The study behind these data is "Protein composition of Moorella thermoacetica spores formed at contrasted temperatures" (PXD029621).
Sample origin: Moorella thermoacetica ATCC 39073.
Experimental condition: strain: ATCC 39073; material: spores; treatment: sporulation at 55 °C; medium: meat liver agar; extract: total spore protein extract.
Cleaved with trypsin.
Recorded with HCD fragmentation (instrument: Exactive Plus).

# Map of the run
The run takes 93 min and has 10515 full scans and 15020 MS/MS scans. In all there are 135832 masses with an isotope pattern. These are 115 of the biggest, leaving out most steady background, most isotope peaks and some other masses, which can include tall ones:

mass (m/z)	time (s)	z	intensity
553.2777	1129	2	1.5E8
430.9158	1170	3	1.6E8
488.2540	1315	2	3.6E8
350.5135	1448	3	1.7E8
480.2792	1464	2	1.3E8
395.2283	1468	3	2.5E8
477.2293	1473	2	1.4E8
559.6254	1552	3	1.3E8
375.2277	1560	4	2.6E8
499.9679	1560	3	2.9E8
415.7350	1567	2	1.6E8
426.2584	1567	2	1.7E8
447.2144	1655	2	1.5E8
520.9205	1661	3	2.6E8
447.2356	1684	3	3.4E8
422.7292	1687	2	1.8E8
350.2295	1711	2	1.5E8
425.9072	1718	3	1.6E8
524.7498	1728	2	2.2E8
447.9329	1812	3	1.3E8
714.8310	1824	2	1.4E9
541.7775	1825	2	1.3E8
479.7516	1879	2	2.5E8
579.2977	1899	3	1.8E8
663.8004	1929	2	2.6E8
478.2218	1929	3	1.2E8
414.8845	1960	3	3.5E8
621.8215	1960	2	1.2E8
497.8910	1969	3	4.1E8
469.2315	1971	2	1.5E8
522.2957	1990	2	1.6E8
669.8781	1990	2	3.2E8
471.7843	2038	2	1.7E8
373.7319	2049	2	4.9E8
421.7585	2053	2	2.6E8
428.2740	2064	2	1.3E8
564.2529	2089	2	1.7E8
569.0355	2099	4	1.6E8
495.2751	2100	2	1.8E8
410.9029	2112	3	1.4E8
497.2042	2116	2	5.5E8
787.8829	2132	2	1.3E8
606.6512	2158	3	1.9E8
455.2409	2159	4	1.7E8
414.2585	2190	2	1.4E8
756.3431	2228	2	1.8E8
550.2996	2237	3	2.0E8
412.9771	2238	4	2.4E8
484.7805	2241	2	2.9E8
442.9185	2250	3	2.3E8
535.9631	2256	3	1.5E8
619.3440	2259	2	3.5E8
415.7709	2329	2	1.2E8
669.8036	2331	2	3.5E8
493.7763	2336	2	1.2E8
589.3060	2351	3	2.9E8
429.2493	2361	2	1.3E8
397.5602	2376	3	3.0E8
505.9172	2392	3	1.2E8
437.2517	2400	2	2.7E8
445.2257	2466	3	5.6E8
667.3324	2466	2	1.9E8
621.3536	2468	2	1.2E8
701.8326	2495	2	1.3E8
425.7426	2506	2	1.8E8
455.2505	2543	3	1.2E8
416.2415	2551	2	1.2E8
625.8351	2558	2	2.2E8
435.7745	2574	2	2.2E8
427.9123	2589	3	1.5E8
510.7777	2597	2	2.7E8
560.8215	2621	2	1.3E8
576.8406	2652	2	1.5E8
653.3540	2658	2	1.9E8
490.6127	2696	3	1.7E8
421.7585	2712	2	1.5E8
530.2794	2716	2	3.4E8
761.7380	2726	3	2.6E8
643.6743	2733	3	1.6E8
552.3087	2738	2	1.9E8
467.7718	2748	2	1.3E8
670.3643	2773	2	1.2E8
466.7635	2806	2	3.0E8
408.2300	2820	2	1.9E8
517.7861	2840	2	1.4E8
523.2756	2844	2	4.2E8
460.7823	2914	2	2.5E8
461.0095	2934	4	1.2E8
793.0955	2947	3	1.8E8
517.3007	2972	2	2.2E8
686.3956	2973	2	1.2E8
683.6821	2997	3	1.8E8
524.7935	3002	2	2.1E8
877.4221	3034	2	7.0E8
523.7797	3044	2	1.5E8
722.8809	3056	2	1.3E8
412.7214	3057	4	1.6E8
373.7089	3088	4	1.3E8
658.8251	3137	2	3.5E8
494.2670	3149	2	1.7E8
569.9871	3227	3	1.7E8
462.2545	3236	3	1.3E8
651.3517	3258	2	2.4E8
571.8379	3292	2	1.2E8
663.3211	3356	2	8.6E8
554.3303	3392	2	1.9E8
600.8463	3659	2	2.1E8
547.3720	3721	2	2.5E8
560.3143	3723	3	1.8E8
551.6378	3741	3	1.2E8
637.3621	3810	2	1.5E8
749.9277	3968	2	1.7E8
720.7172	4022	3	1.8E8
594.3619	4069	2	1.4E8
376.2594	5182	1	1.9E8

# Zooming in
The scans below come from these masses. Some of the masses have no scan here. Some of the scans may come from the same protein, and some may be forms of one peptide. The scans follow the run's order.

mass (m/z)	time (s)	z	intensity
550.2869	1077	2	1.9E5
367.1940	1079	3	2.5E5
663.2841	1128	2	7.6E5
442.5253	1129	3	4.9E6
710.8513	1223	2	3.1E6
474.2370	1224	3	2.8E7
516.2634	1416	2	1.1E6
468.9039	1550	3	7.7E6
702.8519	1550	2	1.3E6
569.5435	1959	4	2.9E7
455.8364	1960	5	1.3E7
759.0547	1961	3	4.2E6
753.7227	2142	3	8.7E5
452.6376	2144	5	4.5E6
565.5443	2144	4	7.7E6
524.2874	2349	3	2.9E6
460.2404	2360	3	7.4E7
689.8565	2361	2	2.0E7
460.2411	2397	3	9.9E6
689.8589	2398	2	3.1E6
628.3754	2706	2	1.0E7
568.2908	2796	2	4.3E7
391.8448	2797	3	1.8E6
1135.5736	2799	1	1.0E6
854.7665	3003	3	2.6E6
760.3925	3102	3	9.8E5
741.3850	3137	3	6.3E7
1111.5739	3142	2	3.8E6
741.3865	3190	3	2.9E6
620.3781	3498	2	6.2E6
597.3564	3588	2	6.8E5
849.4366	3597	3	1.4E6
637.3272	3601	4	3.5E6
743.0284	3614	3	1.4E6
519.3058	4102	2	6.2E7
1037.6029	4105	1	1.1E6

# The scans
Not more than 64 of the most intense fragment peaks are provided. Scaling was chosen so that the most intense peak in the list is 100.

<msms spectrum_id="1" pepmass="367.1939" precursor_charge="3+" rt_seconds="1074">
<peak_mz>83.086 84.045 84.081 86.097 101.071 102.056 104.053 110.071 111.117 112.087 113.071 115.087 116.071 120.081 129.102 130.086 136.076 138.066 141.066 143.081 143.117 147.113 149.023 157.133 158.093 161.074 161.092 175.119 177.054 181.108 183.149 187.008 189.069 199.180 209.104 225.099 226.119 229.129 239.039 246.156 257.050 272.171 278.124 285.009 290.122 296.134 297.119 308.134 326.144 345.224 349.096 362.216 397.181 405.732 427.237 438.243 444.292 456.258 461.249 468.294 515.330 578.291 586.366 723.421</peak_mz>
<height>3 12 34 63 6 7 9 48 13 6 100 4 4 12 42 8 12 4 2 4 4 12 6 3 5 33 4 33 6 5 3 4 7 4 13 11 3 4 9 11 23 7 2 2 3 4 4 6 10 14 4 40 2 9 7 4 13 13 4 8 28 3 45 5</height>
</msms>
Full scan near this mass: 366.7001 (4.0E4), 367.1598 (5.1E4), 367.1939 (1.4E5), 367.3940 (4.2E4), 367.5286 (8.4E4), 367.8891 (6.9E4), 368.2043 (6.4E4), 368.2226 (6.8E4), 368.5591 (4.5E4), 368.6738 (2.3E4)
Peak identities:
175.12  y(1) +R
246.16  y(2) +A
345.22  y(3) +V
444.29  y(4) +V
515.33  y(5) +A
586.37  y(6) +A
723.42  y(7) +H
362.22  y(7)++
405.73  y(8)++ +S
456.26  y(9)++ +T
189.07  b(2) +GM
158.09  y(1)-NH3
229.13  y(2)-NH3
161.07  a(2)
278.12  int. SHA-H2O
296.13  int. SHA
308.13  int. TSH-H2O
326.14  int. TSH
397.18  int. TSHA
104.05  M immonium
110.07  H immonium
112.09  R-NH3 immonium
Proposed sequence: GMTSHAAVVAR
ID confidence: very strong, 99%

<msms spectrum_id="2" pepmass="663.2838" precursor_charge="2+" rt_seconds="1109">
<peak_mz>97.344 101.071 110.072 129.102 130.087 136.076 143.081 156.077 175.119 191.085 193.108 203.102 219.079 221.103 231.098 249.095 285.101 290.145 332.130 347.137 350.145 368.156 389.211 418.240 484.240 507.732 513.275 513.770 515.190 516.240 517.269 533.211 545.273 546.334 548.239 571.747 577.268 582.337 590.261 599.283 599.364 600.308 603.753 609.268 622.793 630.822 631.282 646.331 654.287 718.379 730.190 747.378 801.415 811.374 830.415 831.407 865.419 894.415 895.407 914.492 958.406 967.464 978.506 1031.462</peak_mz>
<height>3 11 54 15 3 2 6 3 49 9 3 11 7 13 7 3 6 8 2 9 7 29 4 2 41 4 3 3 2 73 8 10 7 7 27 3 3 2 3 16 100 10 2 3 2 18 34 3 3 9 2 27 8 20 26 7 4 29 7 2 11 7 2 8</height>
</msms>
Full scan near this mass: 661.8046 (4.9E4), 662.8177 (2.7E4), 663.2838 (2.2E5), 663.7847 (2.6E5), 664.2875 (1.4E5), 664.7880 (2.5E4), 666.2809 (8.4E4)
Peak identities:
175.12  y(1) +R
290.15  y(2) +D
389.21  y(3) +V
517.27  y(4) +Q
811.37  y(6) +FM[+15.9949]
958.41  y(7) +M[+15.9949]
548.24  y(8)++ +H
231.10  b(2) +TE
368.16  b(3) +H
515.19  b(4) +M[+15.9949]
600.31  y(5)-CH4SO
747.38  y(6)-CH4SO
894.42  y(7)-CH4SO
516.24  y(8)-CH4SO++
603.75  y(9)-H2O++
350.15  b(3)-H2O
203.10  a(2)
631.28  parent-CH4SO++
654.29  parent-H2O++
101.07  Q immonium
110.07  H immonium
Proposed sequence: TEHM[+15.9949]FM[+15.9949]QVDR
ID confidence: very strong, 99%

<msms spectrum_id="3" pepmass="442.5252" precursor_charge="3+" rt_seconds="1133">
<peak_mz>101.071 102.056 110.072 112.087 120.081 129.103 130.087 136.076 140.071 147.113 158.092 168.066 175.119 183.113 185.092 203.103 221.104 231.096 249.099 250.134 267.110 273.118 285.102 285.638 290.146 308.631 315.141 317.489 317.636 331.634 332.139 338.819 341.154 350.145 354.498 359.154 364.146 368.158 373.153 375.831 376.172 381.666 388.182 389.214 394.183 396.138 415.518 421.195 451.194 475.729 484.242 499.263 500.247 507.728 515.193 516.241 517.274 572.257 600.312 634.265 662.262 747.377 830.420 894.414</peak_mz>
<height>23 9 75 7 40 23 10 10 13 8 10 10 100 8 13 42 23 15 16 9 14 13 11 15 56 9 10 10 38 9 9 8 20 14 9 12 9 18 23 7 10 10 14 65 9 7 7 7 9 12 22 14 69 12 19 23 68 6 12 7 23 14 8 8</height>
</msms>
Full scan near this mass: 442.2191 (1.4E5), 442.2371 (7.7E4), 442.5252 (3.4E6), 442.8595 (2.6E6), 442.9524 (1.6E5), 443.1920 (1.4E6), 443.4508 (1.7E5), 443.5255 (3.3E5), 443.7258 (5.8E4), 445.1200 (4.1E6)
Same neutral mass as scan 2, in a different charge state and at about the same time. The peaks in common include that scan's b(2), b(3), b(4), y(1), y(2), y(3) and y(4).
Peak identities:
175.12  y(1) +R
290.15  y(2) +D
389.21  y(3) +V
517.27  y(4) +Q
231.10  b(2) +TE
368.16  b(3) +H
515.19  b(4) +M[+15.9949]
662.26  b(5) +F
331.63  b(5)++
158.09  y(1)-NH3
273.12  y(2)-NH3
499.26  y(4)-H2O
500.25  y(4)-NH3
250.13  y(4)-H2O++
600.31  y(5)-CH4SO
747.38  y(6)-CH4SO
894.41  y(7)-CH4SO
350.15  b(3)-H2O
451.19  b(4)-CH4SO
203.10  a(2)
634.27  a(5)
421.20  parent-CH4SO+++
249.10  int. EH-H2O
267.11  int. EH
285.10  int. HM[+15.9949]
101.07  Q immonium
102.06  E immonium
110.07  H immonium
112.09  R-NH3 immonium
120.08  F immonium
Proposed sequence: TEHM[+15.9949]FM[+15.9949]QVDR
ID confidence: very strong, 99%

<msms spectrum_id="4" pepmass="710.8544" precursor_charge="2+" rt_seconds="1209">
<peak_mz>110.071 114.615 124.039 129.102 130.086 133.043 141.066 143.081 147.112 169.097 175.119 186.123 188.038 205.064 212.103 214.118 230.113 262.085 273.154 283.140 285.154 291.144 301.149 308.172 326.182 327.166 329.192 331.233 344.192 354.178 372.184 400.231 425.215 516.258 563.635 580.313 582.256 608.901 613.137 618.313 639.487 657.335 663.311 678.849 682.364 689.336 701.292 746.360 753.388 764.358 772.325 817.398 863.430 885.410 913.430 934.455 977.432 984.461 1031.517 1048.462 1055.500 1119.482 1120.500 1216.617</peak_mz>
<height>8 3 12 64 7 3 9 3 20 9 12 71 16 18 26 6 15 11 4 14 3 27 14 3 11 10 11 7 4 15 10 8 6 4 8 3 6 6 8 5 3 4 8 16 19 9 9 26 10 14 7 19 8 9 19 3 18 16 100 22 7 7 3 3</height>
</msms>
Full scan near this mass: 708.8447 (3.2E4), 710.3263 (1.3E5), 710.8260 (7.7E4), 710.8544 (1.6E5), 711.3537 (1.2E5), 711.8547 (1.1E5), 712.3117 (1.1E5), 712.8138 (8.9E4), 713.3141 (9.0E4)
Peak identities:
147.11  y(1) +K
331.23  y(3) +AI
663.31  y(6) +GC[+57.0215]D
764.36  y(7) +T
863.43  y(8) +V
934.46  y(9) +A
1031.52  y(10) +P
516.26  y(10)++
580.31  y(11)++ +K
1216.62  y(12) +G
205.06  b(2) +GM[+15.9949]
262.09  b(3) +G
657.34  b(7)
129.10  y(1)-H2O
130.09  y(1)-NH3
746.36  y(7)-H2O
141.07  b(2)-CH4SO
326.18  b(4)-CH4SO
678.85  parent-CH4SO++
133.04  C(cam) immonium
Proposed sequence: GM[+15.9949]GKPAVTGC[+57.0215]DAIK
ID confidence: strong, 90%

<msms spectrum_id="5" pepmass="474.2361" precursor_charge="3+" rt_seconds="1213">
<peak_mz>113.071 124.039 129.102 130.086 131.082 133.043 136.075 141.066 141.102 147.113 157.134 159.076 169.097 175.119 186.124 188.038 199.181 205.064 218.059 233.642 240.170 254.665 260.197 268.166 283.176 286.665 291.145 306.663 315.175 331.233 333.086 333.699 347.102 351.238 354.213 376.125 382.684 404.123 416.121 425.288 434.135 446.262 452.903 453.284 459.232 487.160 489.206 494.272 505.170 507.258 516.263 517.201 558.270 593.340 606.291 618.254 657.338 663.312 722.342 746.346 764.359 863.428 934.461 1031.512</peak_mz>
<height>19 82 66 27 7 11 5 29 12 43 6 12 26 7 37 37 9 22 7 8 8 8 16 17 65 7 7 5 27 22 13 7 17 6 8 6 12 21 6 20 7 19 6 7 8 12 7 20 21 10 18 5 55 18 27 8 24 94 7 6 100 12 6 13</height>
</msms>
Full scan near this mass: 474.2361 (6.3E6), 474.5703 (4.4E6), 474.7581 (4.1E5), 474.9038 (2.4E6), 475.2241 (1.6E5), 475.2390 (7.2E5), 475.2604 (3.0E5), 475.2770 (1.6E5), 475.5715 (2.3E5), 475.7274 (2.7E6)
The same neutral mass as scan 4, at another charge and at about the same time. The peaks in common include scan 4's y(1), y(3), y(6), y(7), y(8), y(9), y(10) and y(10)++.
Peak identities:
147.11  y(1) +K
260.20  y(2) +I
331.23  y(3) +A
446.26  y(4) +D
606.29  y(5) +C[+57.0215]
663.31  y(6) +G
764.36  y(7) +T
382.68  y(7)++
863.43  y(8) +V
934.46  y(9) +A
1031.51  y(10) +P
516.26  y(10)++
205.06  b(2) +GM[+15.9949]
558.27  b(6)
657.34  b(7) +V
129.10  y(1)-H2O
130.09  y(1)-NH3
746.35  y(7)-H2O
507.26  y(10)-H2O++
141.07  b(2)-CH4SO
494.27  b(6)-CH4SO
593.34  b(7)-CH4SO
452.90  parent-CH4SO+++
131.08  int. TG-CO
141.10  int. PA-CO
159.08  int. TG
169.10  int. PA
186.12  int. GK
218.06  int. GC[+57.0215]
268.17  int. PAV
283.18  int. GKP
333.09  int. GC[+57.0215]D
347.10  int. C[+57.0215]DA
354.21  int. GKPA
404.12  int. GC[+57.0215]DA
434.14  int. TGC[+57.0215]D
133.04  C(cam) immonium
Proposed sequence: GM[+15.9949]GKPAVTGC[+57.0215]DAIK
ID confidence: very strong, 99%

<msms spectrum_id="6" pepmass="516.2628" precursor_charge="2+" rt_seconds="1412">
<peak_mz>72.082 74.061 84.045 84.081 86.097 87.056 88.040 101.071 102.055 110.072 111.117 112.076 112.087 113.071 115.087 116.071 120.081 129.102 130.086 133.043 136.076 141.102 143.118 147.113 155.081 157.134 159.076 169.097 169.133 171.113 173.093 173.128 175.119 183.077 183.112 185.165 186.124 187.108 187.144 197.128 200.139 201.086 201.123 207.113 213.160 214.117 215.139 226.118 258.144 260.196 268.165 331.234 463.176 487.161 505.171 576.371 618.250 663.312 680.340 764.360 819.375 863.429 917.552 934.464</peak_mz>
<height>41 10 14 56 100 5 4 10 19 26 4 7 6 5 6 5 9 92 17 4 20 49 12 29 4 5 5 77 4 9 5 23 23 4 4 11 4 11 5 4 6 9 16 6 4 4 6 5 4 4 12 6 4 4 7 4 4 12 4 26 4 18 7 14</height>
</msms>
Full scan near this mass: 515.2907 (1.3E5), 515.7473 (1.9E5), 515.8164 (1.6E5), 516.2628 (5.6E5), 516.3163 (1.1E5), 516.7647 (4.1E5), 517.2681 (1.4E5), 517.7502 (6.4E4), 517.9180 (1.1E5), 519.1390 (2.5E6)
Relative to scan 5, the neutral mass is about 389.18 Da lighter. Recurring here: scan 5's y(1), y(2), y(3), y(6), y(7), y(8) and y(9). Shifted by that mass: that scan's b(6) to 169.10 (b(2) here), b(7) to 268.17 (b(3) here).
Peak identities:
147.11  y(1) +K
260.20  y(2) +I
331.23  y(3) +A
663.31  y(6) +GC[+57.0215]D
764.36  y(7) +T
863.43  y(8) +V
934.46  y(9) +A
169.10  b(2) +PA
268.17  b(3) +V
129.10  y(1)-H2O
130.09  y(1)-NH3
141.10  a(2)
143.12  int. AV-CO
159.08  int. TG
171.11  int. AV
173.13  int. VT-CO
183.11  int. VT-H2O
201.12  int. VT
258.14  int. VTG
72.08  V immonium
74.06  T immonium
84.08  K-NH3 immonium
86.10  L/I immonium
88.04  D immonium
133.04  C(cam) immonium
Proposed sequence: PAVTGC[+57.0215]DAIK
ID confidence: very strong, 99%

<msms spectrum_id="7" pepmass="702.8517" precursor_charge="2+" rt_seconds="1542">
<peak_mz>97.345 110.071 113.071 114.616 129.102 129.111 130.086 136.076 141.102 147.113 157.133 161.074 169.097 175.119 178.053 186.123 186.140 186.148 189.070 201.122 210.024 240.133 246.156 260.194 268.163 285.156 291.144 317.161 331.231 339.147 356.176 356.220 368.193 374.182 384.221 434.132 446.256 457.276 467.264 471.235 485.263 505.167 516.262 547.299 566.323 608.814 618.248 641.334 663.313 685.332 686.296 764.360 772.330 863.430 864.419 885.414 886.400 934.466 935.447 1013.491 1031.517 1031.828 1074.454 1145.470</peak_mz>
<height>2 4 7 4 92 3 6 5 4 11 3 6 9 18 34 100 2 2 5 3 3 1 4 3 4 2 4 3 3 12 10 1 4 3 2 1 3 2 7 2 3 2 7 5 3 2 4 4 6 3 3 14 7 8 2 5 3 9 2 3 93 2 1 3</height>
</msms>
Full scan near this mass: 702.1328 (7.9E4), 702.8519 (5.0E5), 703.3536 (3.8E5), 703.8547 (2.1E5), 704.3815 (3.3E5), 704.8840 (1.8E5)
Relative to scan 5, this peptide measures about 16.00 Da lighter. The peaks in common include that scan's y(3), y(4), y(6), y(7), y(8), y(9), y(10) and y(10)++. Shifted by that mass: that scan's b(2) to 189.07, b(7) to 641.33.
Peak identities:
147.11  y(1) +K
260.19  y(2) +I
331.23  y(3) +A
446.26  y(4) +D
663.31  y(6) +GC[+57.0215]
764.36  y(7) +T
863.43  y(8) +V
934.47  y(9) +A
1031.52  y(10) +P
516.26  y(10)++
608.81  y(12)++ +GK
189.07  b(2) +GM
374.18  b(4) +GK
471.24  b(5) +P
641.33  b(7) +AV
1074.45  b(11)
129.10  y(1)-H2O
130.09  y(1)-NH3
1013.49  y(10)-H2O
356.18  b(4)-H2O
161.07  a(2)
268.16  int. PAV
317.16  int. MGK
434.13  int. TGC[+57.0215]D
Proposed sequence: GMGKPAVTGC[+57.0215]DAIK
ID confidence: very strong, 99%

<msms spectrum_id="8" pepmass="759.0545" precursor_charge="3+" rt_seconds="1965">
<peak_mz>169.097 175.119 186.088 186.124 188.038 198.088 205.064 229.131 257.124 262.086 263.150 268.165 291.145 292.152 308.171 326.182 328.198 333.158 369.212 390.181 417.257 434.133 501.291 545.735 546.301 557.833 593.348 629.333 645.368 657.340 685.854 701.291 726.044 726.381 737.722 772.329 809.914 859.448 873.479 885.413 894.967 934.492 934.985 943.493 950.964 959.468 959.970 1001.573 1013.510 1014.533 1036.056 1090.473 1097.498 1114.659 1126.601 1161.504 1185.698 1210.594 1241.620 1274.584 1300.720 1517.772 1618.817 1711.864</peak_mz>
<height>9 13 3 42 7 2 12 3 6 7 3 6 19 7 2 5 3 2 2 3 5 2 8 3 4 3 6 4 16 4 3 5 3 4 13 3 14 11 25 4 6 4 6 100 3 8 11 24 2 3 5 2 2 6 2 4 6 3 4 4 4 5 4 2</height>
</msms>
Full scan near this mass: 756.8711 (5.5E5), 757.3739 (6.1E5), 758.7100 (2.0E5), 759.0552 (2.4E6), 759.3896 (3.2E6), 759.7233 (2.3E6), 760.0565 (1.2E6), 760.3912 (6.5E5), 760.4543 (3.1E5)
Compared with scan 4, the neutral mass is about 854.45 Da heavier. The peaks in common include scan 4's b(2), b(3) and b(7). Shifted by that mass, divided by the ion's charge: that scan's y(1) to 1001.57 (y(8) here), y(3) to 1185.70 (y(10) here), y(6) to 1517.77 (y(13) here), y(7) to 1618.82 (y(14) here), y(10)++ to 943.49 (y(17)++ here).
Peak identities:
175.12  y(1) +R
417.26  y(3) +NK
546.30  y(4) +E
645.37  y(5) +V
873.48  y(7) +ID
1001.57  y(8) +K
501.29  y(8)++
1114.66  y(9) +I
557.83  y(9)++
1185.70  y(10) +A
593.35  y(10)++
1300.72  y(11) +D
1517.77  y(13) +GC[+57.0215]
1618.82  y(14) +T
809.91  y(14)++
859.45  y(15)++ +V
894.97  y(16)++ +A
943.49  y(17)++ +P
1036.06  y(19)++ +GK
205.06  b(2) +GM[+15.9949]
262.09  b(3) +G
390.18  b(4) +K
657.34  b(7) +PAV
1090.47  b(11)
545.74  b(11)++
1161.50  b(12) +A
1274.58  b(13) +I
934.49  y(17)-H2O++
934.99  y(17)-NH3++
198.09  b(3)-CH4SO
326.18  b(4)-CH4SO
1097.50  b(12)-CH4SO
1210.59  b(13)-CH4SO
1711.86  b(17)-H2O
737.72  parent-CH4SO+++
169.10  int. PA
186.12  int. GK
268.17  int. PAV
333.16  int. M[+15.9949]GK
369.21  int. PAVT
434.13  int. TGC[+57.0215]D
Proposed sequence: GM[+15.9949]GKPAVTGC[+57.0215]DAIKIDVENKR
ID confidence: very strong, 99%

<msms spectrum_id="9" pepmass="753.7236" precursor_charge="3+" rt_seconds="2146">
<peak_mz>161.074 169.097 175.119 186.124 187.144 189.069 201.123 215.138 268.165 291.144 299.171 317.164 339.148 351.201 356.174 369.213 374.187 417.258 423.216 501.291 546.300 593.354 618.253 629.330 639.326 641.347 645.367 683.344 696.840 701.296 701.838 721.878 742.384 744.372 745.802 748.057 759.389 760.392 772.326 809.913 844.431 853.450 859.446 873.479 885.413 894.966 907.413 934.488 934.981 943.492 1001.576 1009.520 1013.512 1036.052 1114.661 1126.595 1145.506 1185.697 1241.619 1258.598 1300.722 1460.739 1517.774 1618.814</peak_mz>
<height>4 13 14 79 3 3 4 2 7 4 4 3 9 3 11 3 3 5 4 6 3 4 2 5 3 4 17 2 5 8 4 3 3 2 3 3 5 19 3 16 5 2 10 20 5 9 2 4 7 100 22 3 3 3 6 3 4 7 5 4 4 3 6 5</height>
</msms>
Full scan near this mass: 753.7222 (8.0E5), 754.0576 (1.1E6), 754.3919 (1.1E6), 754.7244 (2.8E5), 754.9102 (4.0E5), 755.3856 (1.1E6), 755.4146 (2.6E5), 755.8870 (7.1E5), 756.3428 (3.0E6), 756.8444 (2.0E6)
Against scan 8, this peptide measures about 15.99 Da lighter. The peaks in common include that scan's y(11), y(13), y(14), y(14)++, y(15)++, y(16)++, y(17)++ and y(19)++. Moved by the same mass: scan 8's b(2) to 189.07, b(4) to 374.19, b(7) to 641.35, b(12) to 1145.51, b(13) to 1258.60.
Peak identities:
175.12  y(1) +R
417.26  y(3) +NK
546.30  y(4) +E
645.37  y(5) +V
760.39  y(6) +D
873.48  y(7) +I
1001.58  y(8) +K
501.29  y(8)++
1114.66  y(9) +I
1185.70  y(10) +A
593.35  y(10)++
1300.72  y(11) +D
1460.74  y(12) +C[+57.0215]
1517.77  y(13) +G
759.39  y(13)++
1618.81  y(14) +T
809.91  y(14)++
859.45  y(15)++ +V
894.97  y(16)++ +A
943.49  y(17)++ +P
1036.05  y(19)++ +GK
189.07  b(2) +GM
374.19  b(4) +GK
641.35  b(7) +PAV
742.38  b(8) +T
1145.51  b(12)
1258.60  b(13) +I
721.88  y(12)-H2O++
934.49  y(17)-H2O++
934.98  y(17)-NH3++
356.17  b(4)-H2O
161.07  a(2)
748.06  parent-NH3+++
169.10  int. PA
186.12  int. GK
201.12  int. VT
268.17  int. PAV
317.16  int. MGK
369.21  int. PAVT
Proposed sequence: GMGKPAVTGC[+57.0215]DAIKIDVENKR
ID confidence: very strong, 99%

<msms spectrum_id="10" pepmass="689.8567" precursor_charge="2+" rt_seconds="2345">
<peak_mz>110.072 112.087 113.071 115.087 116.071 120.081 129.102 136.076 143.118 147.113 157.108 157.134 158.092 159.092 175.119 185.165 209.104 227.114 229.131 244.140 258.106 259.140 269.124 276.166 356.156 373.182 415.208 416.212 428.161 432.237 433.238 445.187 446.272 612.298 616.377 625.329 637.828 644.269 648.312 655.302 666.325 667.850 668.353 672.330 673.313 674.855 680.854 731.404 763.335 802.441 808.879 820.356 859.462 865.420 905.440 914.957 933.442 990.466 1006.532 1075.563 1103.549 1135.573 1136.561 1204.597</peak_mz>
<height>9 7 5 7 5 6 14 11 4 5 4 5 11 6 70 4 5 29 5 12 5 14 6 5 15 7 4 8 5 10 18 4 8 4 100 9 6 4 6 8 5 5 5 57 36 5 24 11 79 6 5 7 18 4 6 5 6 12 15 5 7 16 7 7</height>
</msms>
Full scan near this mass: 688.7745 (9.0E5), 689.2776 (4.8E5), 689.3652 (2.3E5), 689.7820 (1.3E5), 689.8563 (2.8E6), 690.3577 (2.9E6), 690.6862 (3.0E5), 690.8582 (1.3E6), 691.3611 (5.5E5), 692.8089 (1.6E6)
Peak identities:
175.12  y(1) +R
276.17  y(2) +T
446.27  y(4) +GL
616.38  y(6) +GI
731.40  y(7) +D
802.44  y(8) +A
859.46  y(9) +G
1006.53  y(10) +F
1135.57  y(11) +E
244.14  b(2) +SR
373.18  b(3) +E
648.31  b(6) +FGA
763.34  b(7) +D
820.36  b(8) +G
933.44  b(9) +I
990.47  b(10) +G
1103.55  b(11) +L
1204.60  b(12) +T
157.11  y(1)-H2O
158.09  y(1)-NH3
259.14  y(2)-NH3
637.83  y(12)-NH3++
227.11  b(2)-NH3
356.16  b(3)-NH3
680.85  parent-H2O++
112.09  R-NH3 immonium
120.08  F immonium
Proposed sequence: SREFGADGIGLTR
ID confidence: very strong, 99%

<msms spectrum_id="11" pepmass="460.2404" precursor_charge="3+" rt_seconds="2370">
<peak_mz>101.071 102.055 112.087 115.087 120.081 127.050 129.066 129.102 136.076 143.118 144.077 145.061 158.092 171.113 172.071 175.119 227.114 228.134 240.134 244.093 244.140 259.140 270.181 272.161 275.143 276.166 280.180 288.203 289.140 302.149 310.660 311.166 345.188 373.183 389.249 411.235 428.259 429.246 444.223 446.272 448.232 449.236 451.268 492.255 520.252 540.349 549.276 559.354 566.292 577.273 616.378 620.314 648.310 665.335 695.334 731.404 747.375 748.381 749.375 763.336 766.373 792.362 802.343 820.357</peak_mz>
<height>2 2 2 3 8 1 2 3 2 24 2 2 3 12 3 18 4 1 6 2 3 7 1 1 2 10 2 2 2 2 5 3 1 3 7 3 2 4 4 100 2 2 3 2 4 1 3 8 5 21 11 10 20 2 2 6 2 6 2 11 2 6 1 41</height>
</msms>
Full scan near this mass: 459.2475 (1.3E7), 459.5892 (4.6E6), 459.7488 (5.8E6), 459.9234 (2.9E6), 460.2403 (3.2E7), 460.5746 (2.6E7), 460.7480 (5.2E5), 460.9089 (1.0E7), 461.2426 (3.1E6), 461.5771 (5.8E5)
The same neutral mass as scan 10, at another charge and at about the same time. The peaks in common include that scan's b(6), b(7), b(8), y(1), y(2), y(4), y(6) and y(7).
Peak identities:
175.12  y(1) +R
276.17  y(2) +T
389.25  y(3) +L
446.27  y(4) +G
559.35  y(5) +I
280.18  y(5)++
616.38  y(6) +G
731.40  y(7) +D
244.14  b(2) +SR
373.18  b(3) +E
520.25  b(4) +F
577.27  b(5) +G
289.14  b(5)++
648.31  b(6) +A
763.34  b(7) +D
820.36  b(8) +G
158.09  y(1)-NH3
259.14  y(2)-NH3
428.26  y(4)-H2O
429.25  y(4)-NH3
227.11  b(2)-NH3
802.34  b(8)-H2O
345.19  a(3)
492.26  a(4)
549.28  a(5)
620.31  a(6)
792.36  a(8)
101.07  int. GA-CO
129.07  int. GA
143.12  int. GI-CO
171.11  int. GI
228.13  int. GIG
244.09  int. GAD
272.16  int. GLT
102.06  E immonium
112.09  R-NH3 immonium
120.08  F immonium
Proposed sequence: SREFGADGIGLTR
ID confidence: very strong, 99%

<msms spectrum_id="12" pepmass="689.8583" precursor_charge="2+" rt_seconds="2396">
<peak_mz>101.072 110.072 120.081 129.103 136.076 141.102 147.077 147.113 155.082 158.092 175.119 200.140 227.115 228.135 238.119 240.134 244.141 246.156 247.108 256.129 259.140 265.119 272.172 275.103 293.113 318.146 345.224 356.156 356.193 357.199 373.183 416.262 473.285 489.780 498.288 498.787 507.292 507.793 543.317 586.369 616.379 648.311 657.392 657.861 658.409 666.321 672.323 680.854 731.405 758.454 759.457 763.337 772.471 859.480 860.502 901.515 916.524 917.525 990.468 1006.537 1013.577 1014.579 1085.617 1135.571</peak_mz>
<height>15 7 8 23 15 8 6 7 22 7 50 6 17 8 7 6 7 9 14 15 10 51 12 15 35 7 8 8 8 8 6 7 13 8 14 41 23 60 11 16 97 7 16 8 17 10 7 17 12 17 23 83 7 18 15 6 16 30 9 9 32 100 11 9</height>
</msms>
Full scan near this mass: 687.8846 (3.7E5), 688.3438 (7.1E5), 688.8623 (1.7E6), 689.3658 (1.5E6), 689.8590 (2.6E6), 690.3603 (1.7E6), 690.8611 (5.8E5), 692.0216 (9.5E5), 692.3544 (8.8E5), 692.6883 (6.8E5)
Same neutral mass as scan 11, at another charge and at about the same time. Shared peaks include scan 11's b(2), b(3), b(6), b(7), y(1), y(6) and y(7).
Peak identities:
175.12  y(1) +R
616.38  y(6)
731.41  y(7) +D
1006.54  y(10) +FGA
1135.57  y(11) +E
244.14  b(2) +SR
373.18  b(3) +E
648.31  b(6) +FGA
763.34  b(7) +D
990.47  b(10) +GIG
158.09  y(1)-NH3
259.14  y(2)-NH3
357.20  y(7)-H2O++
227.12  b(2)-NH3
356.16  b(3)-NH3
680.85  parent-H2O++
228.14  int. GIG
120.08  F immonium
Proposed sequence: SREFGADGIGLTR
ID confidence: very strong, 99%

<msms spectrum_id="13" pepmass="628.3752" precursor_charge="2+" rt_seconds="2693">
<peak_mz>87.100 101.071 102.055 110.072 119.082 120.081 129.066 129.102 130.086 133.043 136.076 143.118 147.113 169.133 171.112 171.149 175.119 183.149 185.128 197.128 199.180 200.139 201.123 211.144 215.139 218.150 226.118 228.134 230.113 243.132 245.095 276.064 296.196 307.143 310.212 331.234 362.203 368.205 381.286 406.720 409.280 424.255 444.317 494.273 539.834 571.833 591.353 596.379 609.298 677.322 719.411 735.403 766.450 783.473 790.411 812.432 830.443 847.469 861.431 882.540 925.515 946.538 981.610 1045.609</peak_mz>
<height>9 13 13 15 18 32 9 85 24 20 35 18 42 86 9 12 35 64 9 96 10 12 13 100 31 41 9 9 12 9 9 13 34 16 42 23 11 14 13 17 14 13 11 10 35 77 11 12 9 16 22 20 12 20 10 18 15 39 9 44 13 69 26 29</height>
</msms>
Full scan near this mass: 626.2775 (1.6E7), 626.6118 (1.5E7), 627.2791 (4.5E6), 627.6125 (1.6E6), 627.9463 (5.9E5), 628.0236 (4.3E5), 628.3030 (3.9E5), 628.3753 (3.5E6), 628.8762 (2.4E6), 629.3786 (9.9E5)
Peak identities:
147.11  y(1) +K
218.15  y(2) +A
331.23  y(3) +L
444.32  y(4) +I
591.35  y(5) +M[+15.9949]
719.41  y(6) +Q
847.47  y(7) +Q
946.54  y(8) +V
1045.61  y(9) +V
571.83  y(10)++ +P
211.14  b(2) +LP
310.21  b(3) +V
409.28  b(4) +V
812.43  b(7) +QQM[+15.9949]
925.52  b(8) +I
129.10  y(1)-H2O
130.09  y(1)-NH3
200.14  y(2)-H2O
201.12  y(2)-NH3
783.47  y(7)-CH4SO
830.44  y(7)-NH3
882.54  y(8)-CH4SO
981.61  y(9)-CH4SO
539.83  y(10)-CH4SO++
183.15  a(2)
381.29  a(4)
596.38  parent-CH4SO++
169.13  int. PV-CO
185.13  int. LA
197.13  int. PV
228.13  int. VQ
296.20  int. PVV
424.26  int. PVVQ
101.07  Q immonium
Proposed sequence: LPVVQQM[+15.9949]ILAK
ID confidence: very strong, 99%

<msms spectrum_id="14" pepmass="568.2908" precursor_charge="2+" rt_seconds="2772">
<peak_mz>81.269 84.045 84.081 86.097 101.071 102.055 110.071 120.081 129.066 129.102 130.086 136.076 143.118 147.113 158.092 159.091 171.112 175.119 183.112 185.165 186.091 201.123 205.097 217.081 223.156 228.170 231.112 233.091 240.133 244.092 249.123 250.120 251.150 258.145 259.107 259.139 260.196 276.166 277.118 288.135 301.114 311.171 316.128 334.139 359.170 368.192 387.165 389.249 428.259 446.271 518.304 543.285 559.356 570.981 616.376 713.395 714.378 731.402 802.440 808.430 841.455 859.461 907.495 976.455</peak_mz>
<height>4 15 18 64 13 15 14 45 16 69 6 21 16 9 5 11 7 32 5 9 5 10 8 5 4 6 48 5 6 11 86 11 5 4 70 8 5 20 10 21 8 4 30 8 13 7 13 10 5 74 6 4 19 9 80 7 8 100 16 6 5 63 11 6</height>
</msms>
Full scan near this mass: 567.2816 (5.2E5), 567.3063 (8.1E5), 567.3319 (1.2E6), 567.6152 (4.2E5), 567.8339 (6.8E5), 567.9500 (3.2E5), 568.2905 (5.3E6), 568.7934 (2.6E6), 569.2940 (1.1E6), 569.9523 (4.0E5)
Against scan 10, this peptide measures about 243.13 Da lighter. The peaks in common include scan 10's y(1), y(2), y(4), y(6), y(7), y(8) and y(9).
Peak identities:
175.12  y(1) +R
276.17  y(2) +T
389.25  y(3) +L
446.27  y(4) +G
559.36  y(5) +I
616.38  y(6) +G
731.40  y(7) +D
802.44  y(8) +A
859.46  y(9) +G
277.12  b(2) +EF
334.14  b(3) +G
158.09  y(1)-NH3
259.14  y(2)-NH3
428.26  y(4)-H2O
713.40  y(7)-H2O
714.38  y(7)-NH3
841.46  y(9)-H2O
259.11  b(2)-H2O
316.13  b(3)-H2O
387.17  b(4)-H2O
102.06  a(1)
249.12  a(2)
101.07  int. GA-CO
129.07  int. GA
143.12  int. GI-CO
171.11  int. GI
205.10  int. FG
244.09  int. GAD
301.11  int. GADG
84.05  E-H2O immonium
86.10  L/I immonium
120.08  F immonium
Proposed sequence: EFGADGIGLTR
ID confidence: very strong, 99%

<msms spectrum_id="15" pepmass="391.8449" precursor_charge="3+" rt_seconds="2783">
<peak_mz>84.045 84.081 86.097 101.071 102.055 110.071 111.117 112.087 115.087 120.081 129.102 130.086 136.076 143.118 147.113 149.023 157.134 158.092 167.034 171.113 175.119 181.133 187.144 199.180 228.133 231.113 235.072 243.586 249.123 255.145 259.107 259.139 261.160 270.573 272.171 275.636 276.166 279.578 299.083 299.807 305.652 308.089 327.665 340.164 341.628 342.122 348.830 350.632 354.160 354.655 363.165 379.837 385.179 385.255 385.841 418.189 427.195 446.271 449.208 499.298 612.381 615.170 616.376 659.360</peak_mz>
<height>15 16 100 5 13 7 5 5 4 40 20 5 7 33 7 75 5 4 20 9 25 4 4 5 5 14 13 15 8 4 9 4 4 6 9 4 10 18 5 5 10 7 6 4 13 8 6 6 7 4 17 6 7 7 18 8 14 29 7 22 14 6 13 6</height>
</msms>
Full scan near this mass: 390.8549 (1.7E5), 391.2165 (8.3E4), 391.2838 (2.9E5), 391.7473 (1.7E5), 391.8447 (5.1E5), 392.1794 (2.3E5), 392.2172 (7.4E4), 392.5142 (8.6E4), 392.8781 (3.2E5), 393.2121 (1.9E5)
Relative to scan 14, this peptide measures about 37.95 Da heavier. The peaks in common include scan 14's y(1), y(2), y(4) and y(6).
Peak identities:
175.12  y(1) +R
276.17  y(2) +T
446.27  y(4) +GL
616.38  y(6) +GI
385.18  y(7)++ +D[+37.9469]
449.21  y(9)++ +GA
299.81  y(9)+++
348.83  y(10)+++ +F
615.17  b(6)
158.09  y(1)-NH3
259.14  y(2)-NH3
259.11  b(2)-H2O
102.06  a(1)
249.12  a(2)
385.84  parent-H2O+++
228.13  int. GIG
84.05  E-H2O immonium
86.10  L/I immonium
112.09  R-NH3 immonium
120.08  F immonium
Proposed sequence: EFGADGIGLTR, carrying a calcium ion in place of two protons (+37.947 Da) at an undetermined site
ID confidence: strong, 90%

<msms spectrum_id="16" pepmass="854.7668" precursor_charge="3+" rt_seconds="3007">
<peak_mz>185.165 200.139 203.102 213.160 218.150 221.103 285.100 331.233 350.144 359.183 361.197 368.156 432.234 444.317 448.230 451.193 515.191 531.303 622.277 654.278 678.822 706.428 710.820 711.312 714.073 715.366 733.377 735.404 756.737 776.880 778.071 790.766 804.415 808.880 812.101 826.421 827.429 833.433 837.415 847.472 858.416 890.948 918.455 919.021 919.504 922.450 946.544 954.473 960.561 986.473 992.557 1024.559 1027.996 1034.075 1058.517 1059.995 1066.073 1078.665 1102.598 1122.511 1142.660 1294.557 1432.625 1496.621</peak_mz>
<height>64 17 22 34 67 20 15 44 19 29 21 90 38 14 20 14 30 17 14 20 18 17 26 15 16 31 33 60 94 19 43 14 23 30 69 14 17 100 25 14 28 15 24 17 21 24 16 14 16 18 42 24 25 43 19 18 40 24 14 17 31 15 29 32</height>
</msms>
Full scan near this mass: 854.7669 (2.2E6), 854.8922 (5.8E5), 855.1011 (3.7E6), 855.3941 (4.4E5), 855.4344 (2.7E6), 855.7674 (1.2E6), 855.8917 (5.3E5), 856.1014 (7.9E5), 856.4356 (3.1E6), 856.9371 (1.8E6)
Compared with scan 13, the neutral mass is about 1306.54 Da heavier. Shared peaks include that scan's y(2), y(3), y(4), y(7) and y(8).
Peak identities:
218.15  y(2) +AK
331.23  y(3) +L
444.32  y(4) +I
847.47  y(7) +QQM[+15.9949]
946.54  y(8) +V
1142.66  y(10) +PV
706.43  y(12)++ +RL
778.07  y(19)+++
368.16  b(3) +TEH
654.28  b(10)++
710.82  b(11)++ +L
808.88  b(13)++ +PV
858.42  b(14)++ +V
922.45  b(15)++ +Q
986.47  b(16)++ +Q
1060.00  b(17)++ +M[+15.9949]
200.14  y(2)-H2O
1078.67  y(10)-CH4SO
350.14  b(3)-H2O
203.10  a(2)
833.43  parent-CH4SO+++
Proposed sequence: TEHMFM[+31.9898]QVDRLPVVQQM[+15.9949]ILAK
ID confidence: weak, 60%
Not ruled out: TEHM[+31.9898]FMQVDRLPVVQQM[+15.9949]ILAK - very weak, 25%

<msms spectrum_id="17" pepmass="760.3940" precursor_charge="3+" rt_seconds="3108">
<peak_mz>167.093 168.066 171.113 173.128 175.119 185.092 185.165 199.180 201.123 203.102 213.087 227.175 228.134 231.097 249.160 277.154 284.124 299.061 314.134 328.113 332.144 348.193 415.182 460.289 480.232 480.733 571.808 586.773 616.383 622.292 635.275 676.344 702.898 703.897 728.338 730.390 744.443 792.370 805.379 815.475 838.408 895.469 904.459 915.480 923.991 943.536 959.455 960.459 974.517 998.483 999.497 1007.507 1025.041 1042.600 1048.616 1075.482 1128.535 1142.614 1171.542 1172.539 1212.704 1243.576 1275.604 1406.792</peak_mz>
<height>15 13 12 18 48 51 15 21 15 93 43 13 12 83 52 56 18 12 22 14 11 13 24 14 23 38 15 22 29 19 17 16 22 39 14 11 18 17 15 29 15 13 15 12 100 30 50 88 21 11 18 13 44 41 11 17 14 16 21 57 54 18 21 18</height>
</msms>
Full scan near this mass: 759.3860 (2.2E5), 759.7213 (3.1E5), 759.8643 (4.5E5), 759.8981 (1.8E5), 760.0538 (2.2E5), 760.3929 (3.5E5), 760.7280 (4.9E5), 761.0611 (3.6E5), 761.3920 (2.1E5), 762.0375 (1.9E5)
Peak identities:
175.12  y(1) +R
460.29  y(4) +LTA
616.38  y(6) +GV
744.44  y(7) +Q
815.48  y(8) +A
943.54  y(9) +Q
1042.60  y(10) +V
1212.70  y(12) +GI
1406.79  y(13) +H[+57.0215]
703.90  y(13)++
923.99  y(17)++
974.52  y(18)++ +T
1025.04  y(19)++ +T
231.10  b(2) +TE
332.14  b(3) +T
915.48  y(17)-NH3++
213.09  b(2)-H2O
314.13  b(3)-H2O
415.18  b(4)-H2O
203.10  a(2)
171.11  int. GI
228.13  int. VQ
328.11  int. PDD
635.28  int. PDDIH[+57.0215]
Proposed sequence: TETTPDDIH[+57.0215]GIVQAQGVLTAR
ID confidence: moderate, 75%

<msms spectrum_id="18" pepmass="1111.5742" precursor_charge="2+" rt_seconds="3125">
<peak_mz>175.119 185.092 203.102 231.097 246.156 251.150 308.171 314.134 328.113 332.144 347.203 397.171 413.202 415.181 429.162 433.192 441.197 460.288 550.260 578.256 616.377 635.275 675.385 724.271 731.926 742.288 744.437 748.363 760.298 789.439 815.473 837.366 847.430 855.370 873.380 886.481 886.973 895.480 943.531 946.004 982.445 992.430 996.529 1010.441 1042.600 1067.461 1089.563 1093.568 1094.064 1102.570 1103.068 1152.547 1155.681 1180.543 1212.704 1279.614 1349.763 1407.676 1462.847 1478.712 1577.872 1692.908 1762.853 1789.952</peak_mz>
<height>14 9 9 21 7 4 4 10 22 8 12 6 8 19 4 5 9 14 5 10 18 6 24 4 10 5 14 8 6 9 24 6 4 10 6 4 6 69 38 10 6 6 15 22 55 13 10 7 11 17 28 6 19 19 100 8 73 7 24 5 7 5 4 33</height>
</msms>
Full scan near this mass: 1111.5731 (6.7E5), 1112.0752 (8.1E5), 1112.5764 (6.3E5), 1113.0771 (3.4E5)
Peak identities:
175.12  y(1) +R
246.16  y(2) +A
347.20  y(3) +T
460.29  y(4) +L
616.38  y(6) +GV
744.44  y(7) +Q
815.47  y(8) +A
943.53  y(9) +Q
1042.60  y(10) +V
1155.68  y(11) +I
1212.70  y(12) +G
1349.76  y(13) +H
675.39  y(13)++
1462.85  y(14) +I
731.93  y(14)++
1577.87  y(15) +D
789.44  y(15)++
1692.91  y(16) +D
1789.95  y(17) +P
895.48  y(17)++
946.00  y(18)++ +T
996.53  y(19)++ +T
231.10  b(2) +TE
332.14  b(3) +T
433.19  b(4) +T
760.30  b(7) +PDD
873.38  b(8) +I
1010.44  b(9) +H
1067.46  b(10) +G
1180.54  b(11) +I
1279.61  b(12) +V
1407.68  b(13) +Q
1478.71  b(14) +A
1762.85  b(17) +QGV
886.48  y(17)-H2O++
886.97  y(17)-NH3++
314.13  b(3)-H2O
415.18  b(4)-H2O
742.29  b(7)-H2O
855.37  b(8)-H2O
992.43  b(9)-H2O
203.10  a(2)
982.45  a(9)
1152.55  a(11)
1102.57  parent-H2O++
1103.07  parent-NH3++
251.15  int. IH
308.17  int. IHG
328.11  int. PDD
429.16  int. TPDD
441.20  int. PDDI
578.26  int. PDDIH
635.28  int. PDDIHG
Proposed sequence: TETTPDDIHGIVQAQGVLTAR
ID confidence: very strong, 99%

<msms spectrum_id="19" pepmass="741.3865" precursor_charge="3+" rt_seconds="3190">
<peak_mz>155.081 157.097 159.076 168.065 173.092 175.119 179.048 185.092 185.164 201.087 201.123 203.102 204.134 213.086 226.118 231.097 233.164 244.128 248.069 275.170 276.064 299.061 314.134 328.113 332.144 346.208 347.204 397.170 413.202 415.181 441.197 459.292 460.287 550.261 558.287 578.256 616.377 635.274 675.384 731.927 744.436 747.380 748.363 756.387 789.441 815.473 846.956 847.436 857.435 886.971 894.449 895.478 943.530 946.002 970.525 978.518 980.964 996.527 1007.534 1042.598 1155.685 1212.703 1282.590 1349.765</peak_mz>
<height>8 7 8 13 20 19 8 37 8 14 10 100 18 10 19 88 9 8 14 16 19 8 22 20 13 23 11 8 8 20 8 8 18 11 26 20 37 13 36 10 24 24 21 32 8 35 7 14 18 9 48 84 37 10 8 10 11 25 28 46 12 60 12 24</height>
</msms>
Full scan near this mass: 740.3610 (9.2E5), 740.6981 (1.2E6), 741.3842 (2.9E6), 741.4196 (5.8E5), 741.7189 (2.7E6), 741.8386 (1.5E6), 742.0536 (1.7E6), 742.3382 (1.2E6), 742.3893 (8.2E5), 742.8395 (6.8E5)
Same neutral mass as scan 18, in a different charge state. Shared peaks include scan 18's y(12), y(13), y(13)++, y(14)++, y(15)++, y(17)++, y(18)++ and y(19)++.
Peak identities:
175.12  y(1) +R
347.20  y(3) +TA
460.29  y(4) +L
616.38  y(6) +GV
744.44  y(7) +Q
815.47  y(8) +A
943.53  y(9) +Q
1042.60  y(10) +V
1155.69  y(11) +I
1212.70  y(12) +G
1349.77  y(13) +H
675.38  y(13)++
731.93  y(14)++ +I
789.44  y(15)++ +D
846.96  y(16)++ +D
895.48  y(17)++ +P
946.00  y(18)++ +T
996.53  y(19)++ +T
231.10  b(2) +TE
332.14  b(3) +T
886.97  y(17)-NH3++
213.09  b(2)-H2O
314.13  b(3)-H2O
415.18  b(4)-H2O
203.10  a(2)
155.08  int. TA-H2O
157.10  int. GV
173.09  int. TA
328.11  int. PDD
441.20  int. PDDI
578.26  int. PDDIH
635.27  int. PDDIHG
Proposed sequence: TETTPDDIHGIVQAQGVLTAR
ID confidence: very strong, 99%

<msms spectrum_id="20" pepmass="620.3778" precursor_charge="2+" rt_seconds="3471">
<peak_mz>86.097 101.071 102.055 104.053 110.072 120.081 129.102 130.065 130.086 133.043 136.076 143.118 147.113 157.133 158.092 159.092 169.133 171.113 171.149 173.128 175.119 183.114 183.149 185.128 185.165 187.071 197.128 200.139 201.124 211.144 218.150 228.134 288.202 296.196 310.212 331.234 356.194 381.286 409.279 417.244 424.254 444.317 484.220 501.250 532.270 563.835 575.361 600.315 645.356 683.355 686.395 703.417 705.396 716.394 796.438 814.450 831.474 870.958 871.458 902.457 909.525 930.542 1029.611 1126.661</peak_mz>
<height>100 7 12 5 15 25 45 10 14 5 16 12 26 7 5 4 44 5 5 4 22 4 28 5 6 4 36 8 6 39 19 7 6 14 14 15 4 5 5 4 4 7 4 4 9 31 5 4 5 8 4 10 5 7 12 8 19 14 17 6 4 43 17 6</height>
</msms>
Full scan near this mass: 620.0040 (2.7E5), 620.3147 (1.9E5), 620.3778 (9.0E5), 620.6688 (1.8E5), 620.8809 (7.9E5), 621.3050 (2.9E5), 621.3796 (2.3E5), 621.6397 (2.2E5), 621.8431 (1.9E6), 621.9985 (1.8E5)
Compared with scan 13, the neutral mass is about 15.99 Da lighter. Recurring here: that scan's b(2), b(3), b(4), y(1), y(2), y(3) and y(4). Moved by the same mass: that scan's b(7) to 796.44, b(8) to 909.53, y(5) to 575.36, y(6) to 703.42, y(7) to 831.47.
Peak identities:
147.11  y(1) +K
218.15  y(2) +A
331.23  y(3) +L
444.32  y(4) +I
575.36  y(5) +M
703.42  y(6) +Q
831.47  y(7) +Q
930.54  y(8) +V
1029.61  y(9) +V
1126.66  y(10) +P
563.84  y(10)++
211.14  b(2) +LP
310.21  b(3) +V
409.28  b(4) +V
796.44  b(7) +QQM
909.53  b(8) +I
129.10  y(1)-H2O
130.09  y(1)-NH3
200.14  y(2)-H2O
201.12  y(2)-NH3
686.40  y(6)-NH3
814.45  y(7)-NH3
183.15  a(2)
381.29  a(4)
169.13  int. PV-CO
197.13  int. PV
228.13  int. VQ
296.20  int. PVV
356.19  int. VQQ
424.25  int. PVVQ
501.25  int. QQMI
683.36  int. PVVQQM
86.10  L/I immonium
101.07  Q immonium
104.05  M immonium
Proposed sequence: LPVVQQMILAK
ID confidence: very strong, 99%
Looks chimeric with: ALGHSIFTEGEALDEIR, 3+, precursor 619.98. Ions: y(1) 175.12, b(2) 185.13, y(2) 288.20, y(3) 417.24, y(4) 532.27, y(5) 645.36, y(6) 716.39, y(8) 902.46

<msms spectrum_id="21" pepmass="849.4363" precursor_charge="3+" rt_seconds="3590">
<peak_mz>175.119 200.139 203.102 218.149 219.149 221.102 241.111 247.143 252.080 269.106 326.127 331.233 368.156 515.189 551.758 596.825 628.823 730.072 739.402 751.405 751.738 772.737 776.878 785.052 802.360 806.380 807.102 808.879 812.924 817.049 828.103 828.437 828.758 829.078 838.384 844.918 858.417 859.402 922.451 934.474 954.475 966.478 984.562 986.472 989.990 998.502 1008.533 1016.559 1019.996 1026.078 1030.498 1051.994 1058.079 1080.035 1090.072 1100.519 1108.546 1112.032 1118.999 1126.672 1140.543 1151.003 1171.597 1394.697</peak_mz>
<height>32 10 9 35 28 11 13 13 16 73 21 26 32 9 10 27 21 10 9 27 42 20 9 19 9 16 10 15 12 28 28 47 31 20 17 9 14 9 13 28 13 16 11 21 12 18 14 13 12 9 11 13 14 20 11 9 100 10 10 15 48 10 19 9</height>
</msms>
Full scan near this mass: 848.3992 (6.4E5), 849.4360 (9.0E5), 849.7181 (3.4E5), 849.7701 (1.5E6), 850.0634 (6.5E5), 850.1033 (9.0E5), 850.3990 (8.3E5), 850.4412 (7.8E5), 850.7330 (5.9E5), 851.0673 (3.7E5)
Against scan 20, this peptide measures about 1306.55 Da heavier. The peaks in common include scan 20's y(2), y(3) and y(10).
Peak identities:
218.15  y(2) +AK
331.23  y(3) +L
1126.67  y(10)
1016.56  y(17)++
1090.07  y(18)++ +M[+15.9949]
772.74  y(19)+++ +H
368.16  b(3) +TEH
515.19  b(4) +M[+15.9949]
808.88  b(13)++
858.42  b(14)++ +V
922.45  b(15)++ +Q
986.47  b(16)++ +Q
1051.99  b(17)++ +M
200.14  y(2)-H2O
984.56  y(17)-CH4SO++
1058.08  y(18)-CH4SO++
203.10  a(2)
828.10  parent-CH4SO+++
828.44  parent-CH4SO+++ 13C
Proposed sequence: TEHM[+15.9949]FM[+15.9949]QVDRLPVVQQMILAK
ID confidence: very strong, 99%

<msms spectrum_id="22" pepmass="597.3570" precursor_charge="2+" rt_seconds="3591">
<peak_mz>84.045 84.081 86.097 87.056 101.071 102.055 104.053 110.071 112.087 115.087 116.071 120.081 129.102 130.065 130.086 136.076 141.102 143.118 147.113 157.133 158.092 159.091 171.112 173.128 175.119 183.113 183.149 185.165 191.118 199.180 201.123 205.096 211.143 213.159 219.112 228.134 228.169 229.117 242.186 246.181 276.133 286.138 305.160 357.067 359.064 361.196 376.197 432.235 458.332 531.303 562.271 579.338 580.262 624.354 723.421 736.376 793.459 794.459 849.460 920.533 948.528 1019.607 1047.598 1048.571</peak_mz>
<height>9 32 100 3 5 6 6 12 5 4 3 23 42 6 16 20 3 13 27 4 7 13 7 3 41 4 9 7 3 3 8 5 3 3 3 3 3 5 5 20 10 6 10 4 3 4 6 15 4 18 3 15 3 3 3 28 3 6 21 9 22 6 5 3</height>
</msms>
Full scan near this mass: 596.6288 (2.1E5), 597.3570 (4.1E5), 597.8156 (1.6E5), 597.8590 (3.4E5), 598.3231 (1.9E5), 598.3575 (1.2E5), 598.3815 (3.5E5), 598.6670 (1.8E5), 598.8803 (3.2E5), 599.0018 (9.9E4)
Peak identities:
147.11  y(1) +K
246.18  y(2) +V
458.33  y(4) +LV
736.38  b(6)
849.46  b(7) +L
948.53  b(8) +V
1047.60  b(9) +V
129.10  y(1)-H2O
130.09  y(1)-NH3
228.17  y(2)-H2O
920.53  a(8)
1019.61  a(9)
286.14  int. IGD
84.08  K-NH3 immonium
86.10  L/I immonium
112.09  R-NH3 immonium
120.08  F immonium
Proposed sequence: RFFIGDLVVK
ID confidence: strong, 90%

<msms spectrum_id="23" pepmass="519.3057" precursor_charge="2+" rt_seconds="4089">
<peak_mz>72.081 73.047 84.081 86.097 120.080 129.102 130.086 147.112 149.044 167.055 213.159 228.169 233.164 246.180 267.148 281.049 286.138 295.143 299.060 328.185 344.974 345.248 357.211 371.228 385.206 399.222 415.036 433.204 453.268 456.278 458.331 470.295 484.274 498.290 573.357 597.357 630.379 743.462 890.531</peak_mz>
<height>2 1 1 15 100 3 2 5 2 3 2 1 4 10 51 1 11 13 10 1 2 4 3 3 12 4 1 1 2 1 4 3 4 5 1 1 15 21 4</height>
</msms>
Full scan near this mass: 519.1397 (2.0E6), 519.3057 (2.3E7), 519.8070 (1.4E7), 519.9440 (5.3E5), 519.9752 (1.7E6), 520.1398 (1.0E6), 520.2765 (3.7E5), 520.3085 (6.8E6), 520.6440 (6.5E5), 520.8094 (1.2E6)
Relative to scan 22, this peptide measures about 156.10 Da lighter. Shared peaks include scan 22's y(1), y(2) and y(4).
Peak identities:
147.11  y(1) +K
246.18  y(2) +V
345.25  y(3) +V
458.33  y(4) +L
573.36  y(5) +D
630.38  y(6) +G
743.46  y(7) +I
890.53  y(8) +F
295.14  b(2) +FF
129.10  y(1)-H2O
130.09  y(1)-NH3
228.17  y(2)-H2O
267.15  a(2)
213.16  int. LV
286.14  int. IGD
328.19  int. DLV
385.21  int. GDLV
399.22  int. IGDL
433.20  int. FIGD
72.08  V immonium
84.08  K-NH3 immonium
86.10  L/I immonium
120.08  F immonium
Proposed sequence: FFIGDLVVK
ID confidence: very strong, 99%

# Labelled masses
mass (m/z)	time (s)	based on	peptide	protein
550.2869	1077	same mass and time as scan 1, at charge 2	GMTSHAAVVAR	Pyruvate, phosphate dikinase (Q2RKV2)
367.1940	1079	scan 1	GMTSHAAVVAR	Pyruvate, phosphate dikinase (Q2RKV2)
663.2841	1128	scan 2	TEHM[+15.9949]FM[+15.9949]QVDR	Pyruvate, phosphate dikinase (Q2RKV2)
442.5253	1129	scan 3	TEHM[+15.9949]FM[+15.9949]QVDR	Pyruvate, phosphate dikinase (Q2RKV2)
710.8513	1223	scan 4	GM[+15.9949]GKPAVTGC[+57.0215]DAIK	Pyruvate, phosphate dikinase (Q2RKV2)
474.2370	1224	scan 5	GM[+15.9949]GKPAVTGC[+57.0215]DAIK	Pyruvate, phosphate dikinase (Q2RKV2)
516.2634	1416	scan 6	PAVTGC[+57.0215]DAIK	Pyruvate, phosphate dikinase (Q2RKV2)
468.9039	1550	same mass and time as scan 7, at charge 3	GMGKPAVTGC[+57.0215]DAIK	Pyruvate, phosphate dikinase (Q2RKV2)
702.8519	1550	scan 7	GMGKPAVTGC[+57.0215]DAIK	Pyruvate, phosphate dikinase (Q2RKV2)
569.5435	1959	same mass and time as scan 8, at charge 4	GM[+15.9949]GKPAVTGC[+57.0215]DAIKIDVENKR	Pyruvate, phosphate dikinase (Q2RKV2)
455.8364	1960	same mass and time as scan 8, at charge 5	GM[+15.9949]GKPAVTGC[+57.0215]DAIKIDVENKR	Pyruvate, phosphate dikinase (Q2RKV2)
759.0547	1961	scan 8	GM[+15.9949]GKPAVTGC[+57.0215]DAIKIDVENKR	Pyruvate, phosphate dikinase (Q2RKV2)
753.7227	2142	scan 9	GMGKPAVTGC[+57.0215]DAIKIDVENKR	Pyruvate, phosphate dikinase (Q2RKV2)
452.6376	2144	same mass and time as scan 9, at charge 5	GMGKPAVTGC[+57.0215]DAIKIDVENKR	Pyruvate, phosphate dikinase (Q2RKV2)
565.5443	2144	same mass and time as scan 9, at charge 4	GMGKPAVTGC[+57.0215]DAIKIDVENKR	Pyruvate, phosphate dikinase (Q2RKV2)
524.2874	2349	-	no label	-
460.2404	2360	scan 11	SREFGADGIGLTR	Pyruvate, phosphate dikinase (Q2RKV2)
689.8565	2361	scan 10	SREFGADGIGLTR	Pyruvate, phosphate dikinase (Q2RKV2)
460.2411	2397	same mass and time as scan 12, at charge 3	SREFGADGIGLTR	Pyruvate, phosphate dikinase (Q2RKV2)
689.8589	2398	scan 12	SREFGADGIGLTR	Pyruvate, phosphate dikinase (Q2RKV2)
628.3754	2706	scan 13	LPVVQQM[+15.9949]ILAK	Pyruvate, phosphate dikinase (Q2RKV2)
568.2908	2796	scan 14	EFGADGIGLTR	Pyruvate, phosphate dikinase (Q2RKV2)
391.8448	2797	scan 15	EFGADGIGLTR with a calcium ion in place of two protons (+37.947 Da) (unlocalised)	Pyruvate, phosphate dikinase (Q2RKV2)
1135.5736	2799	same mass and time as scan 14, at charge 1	EFGADGIGLTR	Pyruvate, phosphate dikinase (Q2RKV2)
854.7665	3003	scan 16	TEHMFM[+31.9898]QVDRLPVVQQM[+15.9949]ILAK (site uncertain)	Pyruvate, phosphate dikinase (Q2RKV2)
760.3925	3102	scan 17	TETTPDDIH[+57.0215]GIVQAQGVLTAR (uncertain)	Pyruvate, phosphate dikinase (Q2RKV2), if the peptide is right
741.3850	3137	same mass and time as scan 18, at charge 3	TETTPDDIHGIVQAQGVLTAR	Pyruvate, phosphate dikinase (Q2RKV2)
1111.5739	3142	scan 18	TETTPDDIHGIVQAQGVLTAR	Pyruvate, phosphate dikinase (Q2RKV2)
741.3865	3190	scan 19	TETTPDDIHGIVQAQGVLTAR	Pyruvate, phosphate dikinase (Q2RKV2)
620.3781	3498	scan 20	LPVVQQMILAK	Pyruvate, phosphate dikinase (Q2RKV2)
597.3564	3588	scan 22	RFFIGDLVVK	Pyruvate, phosphate dikinase (Q2RKV2)
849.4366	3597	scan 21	TEHM[+15.9949]FM[+15.9949]QVDRLPVVQQMILAK	Pyruvate, phosphate dikinase (Q2RKV2)
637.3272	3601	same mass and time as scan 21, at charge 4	TEHM[+15.9949]FM[+15.9949]QVDRLPVVQQMILAK	Pyruvate, phosphate dikinase (Q2RKV2)
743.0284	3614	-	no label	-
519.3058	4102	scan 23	FFIGDLVVK	Pyruvate, phosphate dikinase (Q2RKV2)
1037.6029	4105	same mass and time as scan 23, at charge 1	FFIGDLVVK	Pyruvate, phosphate dikinase (Q2RKV2)

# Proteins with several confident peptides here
- Scans 1, 2, 3, 4, 5, 6, 7, 8, 9, 10, 11, 12, 13, 14, 15, 16, 18, 19, 20, 21, 22 and 23: 12 peptides of Pyruvate, phosphate dikinase (Moth_0607, Q2RKV2). These scans cover residues 428-448, 450-490 and 548-581 of its 884 residues. Scan 17 may belong here too.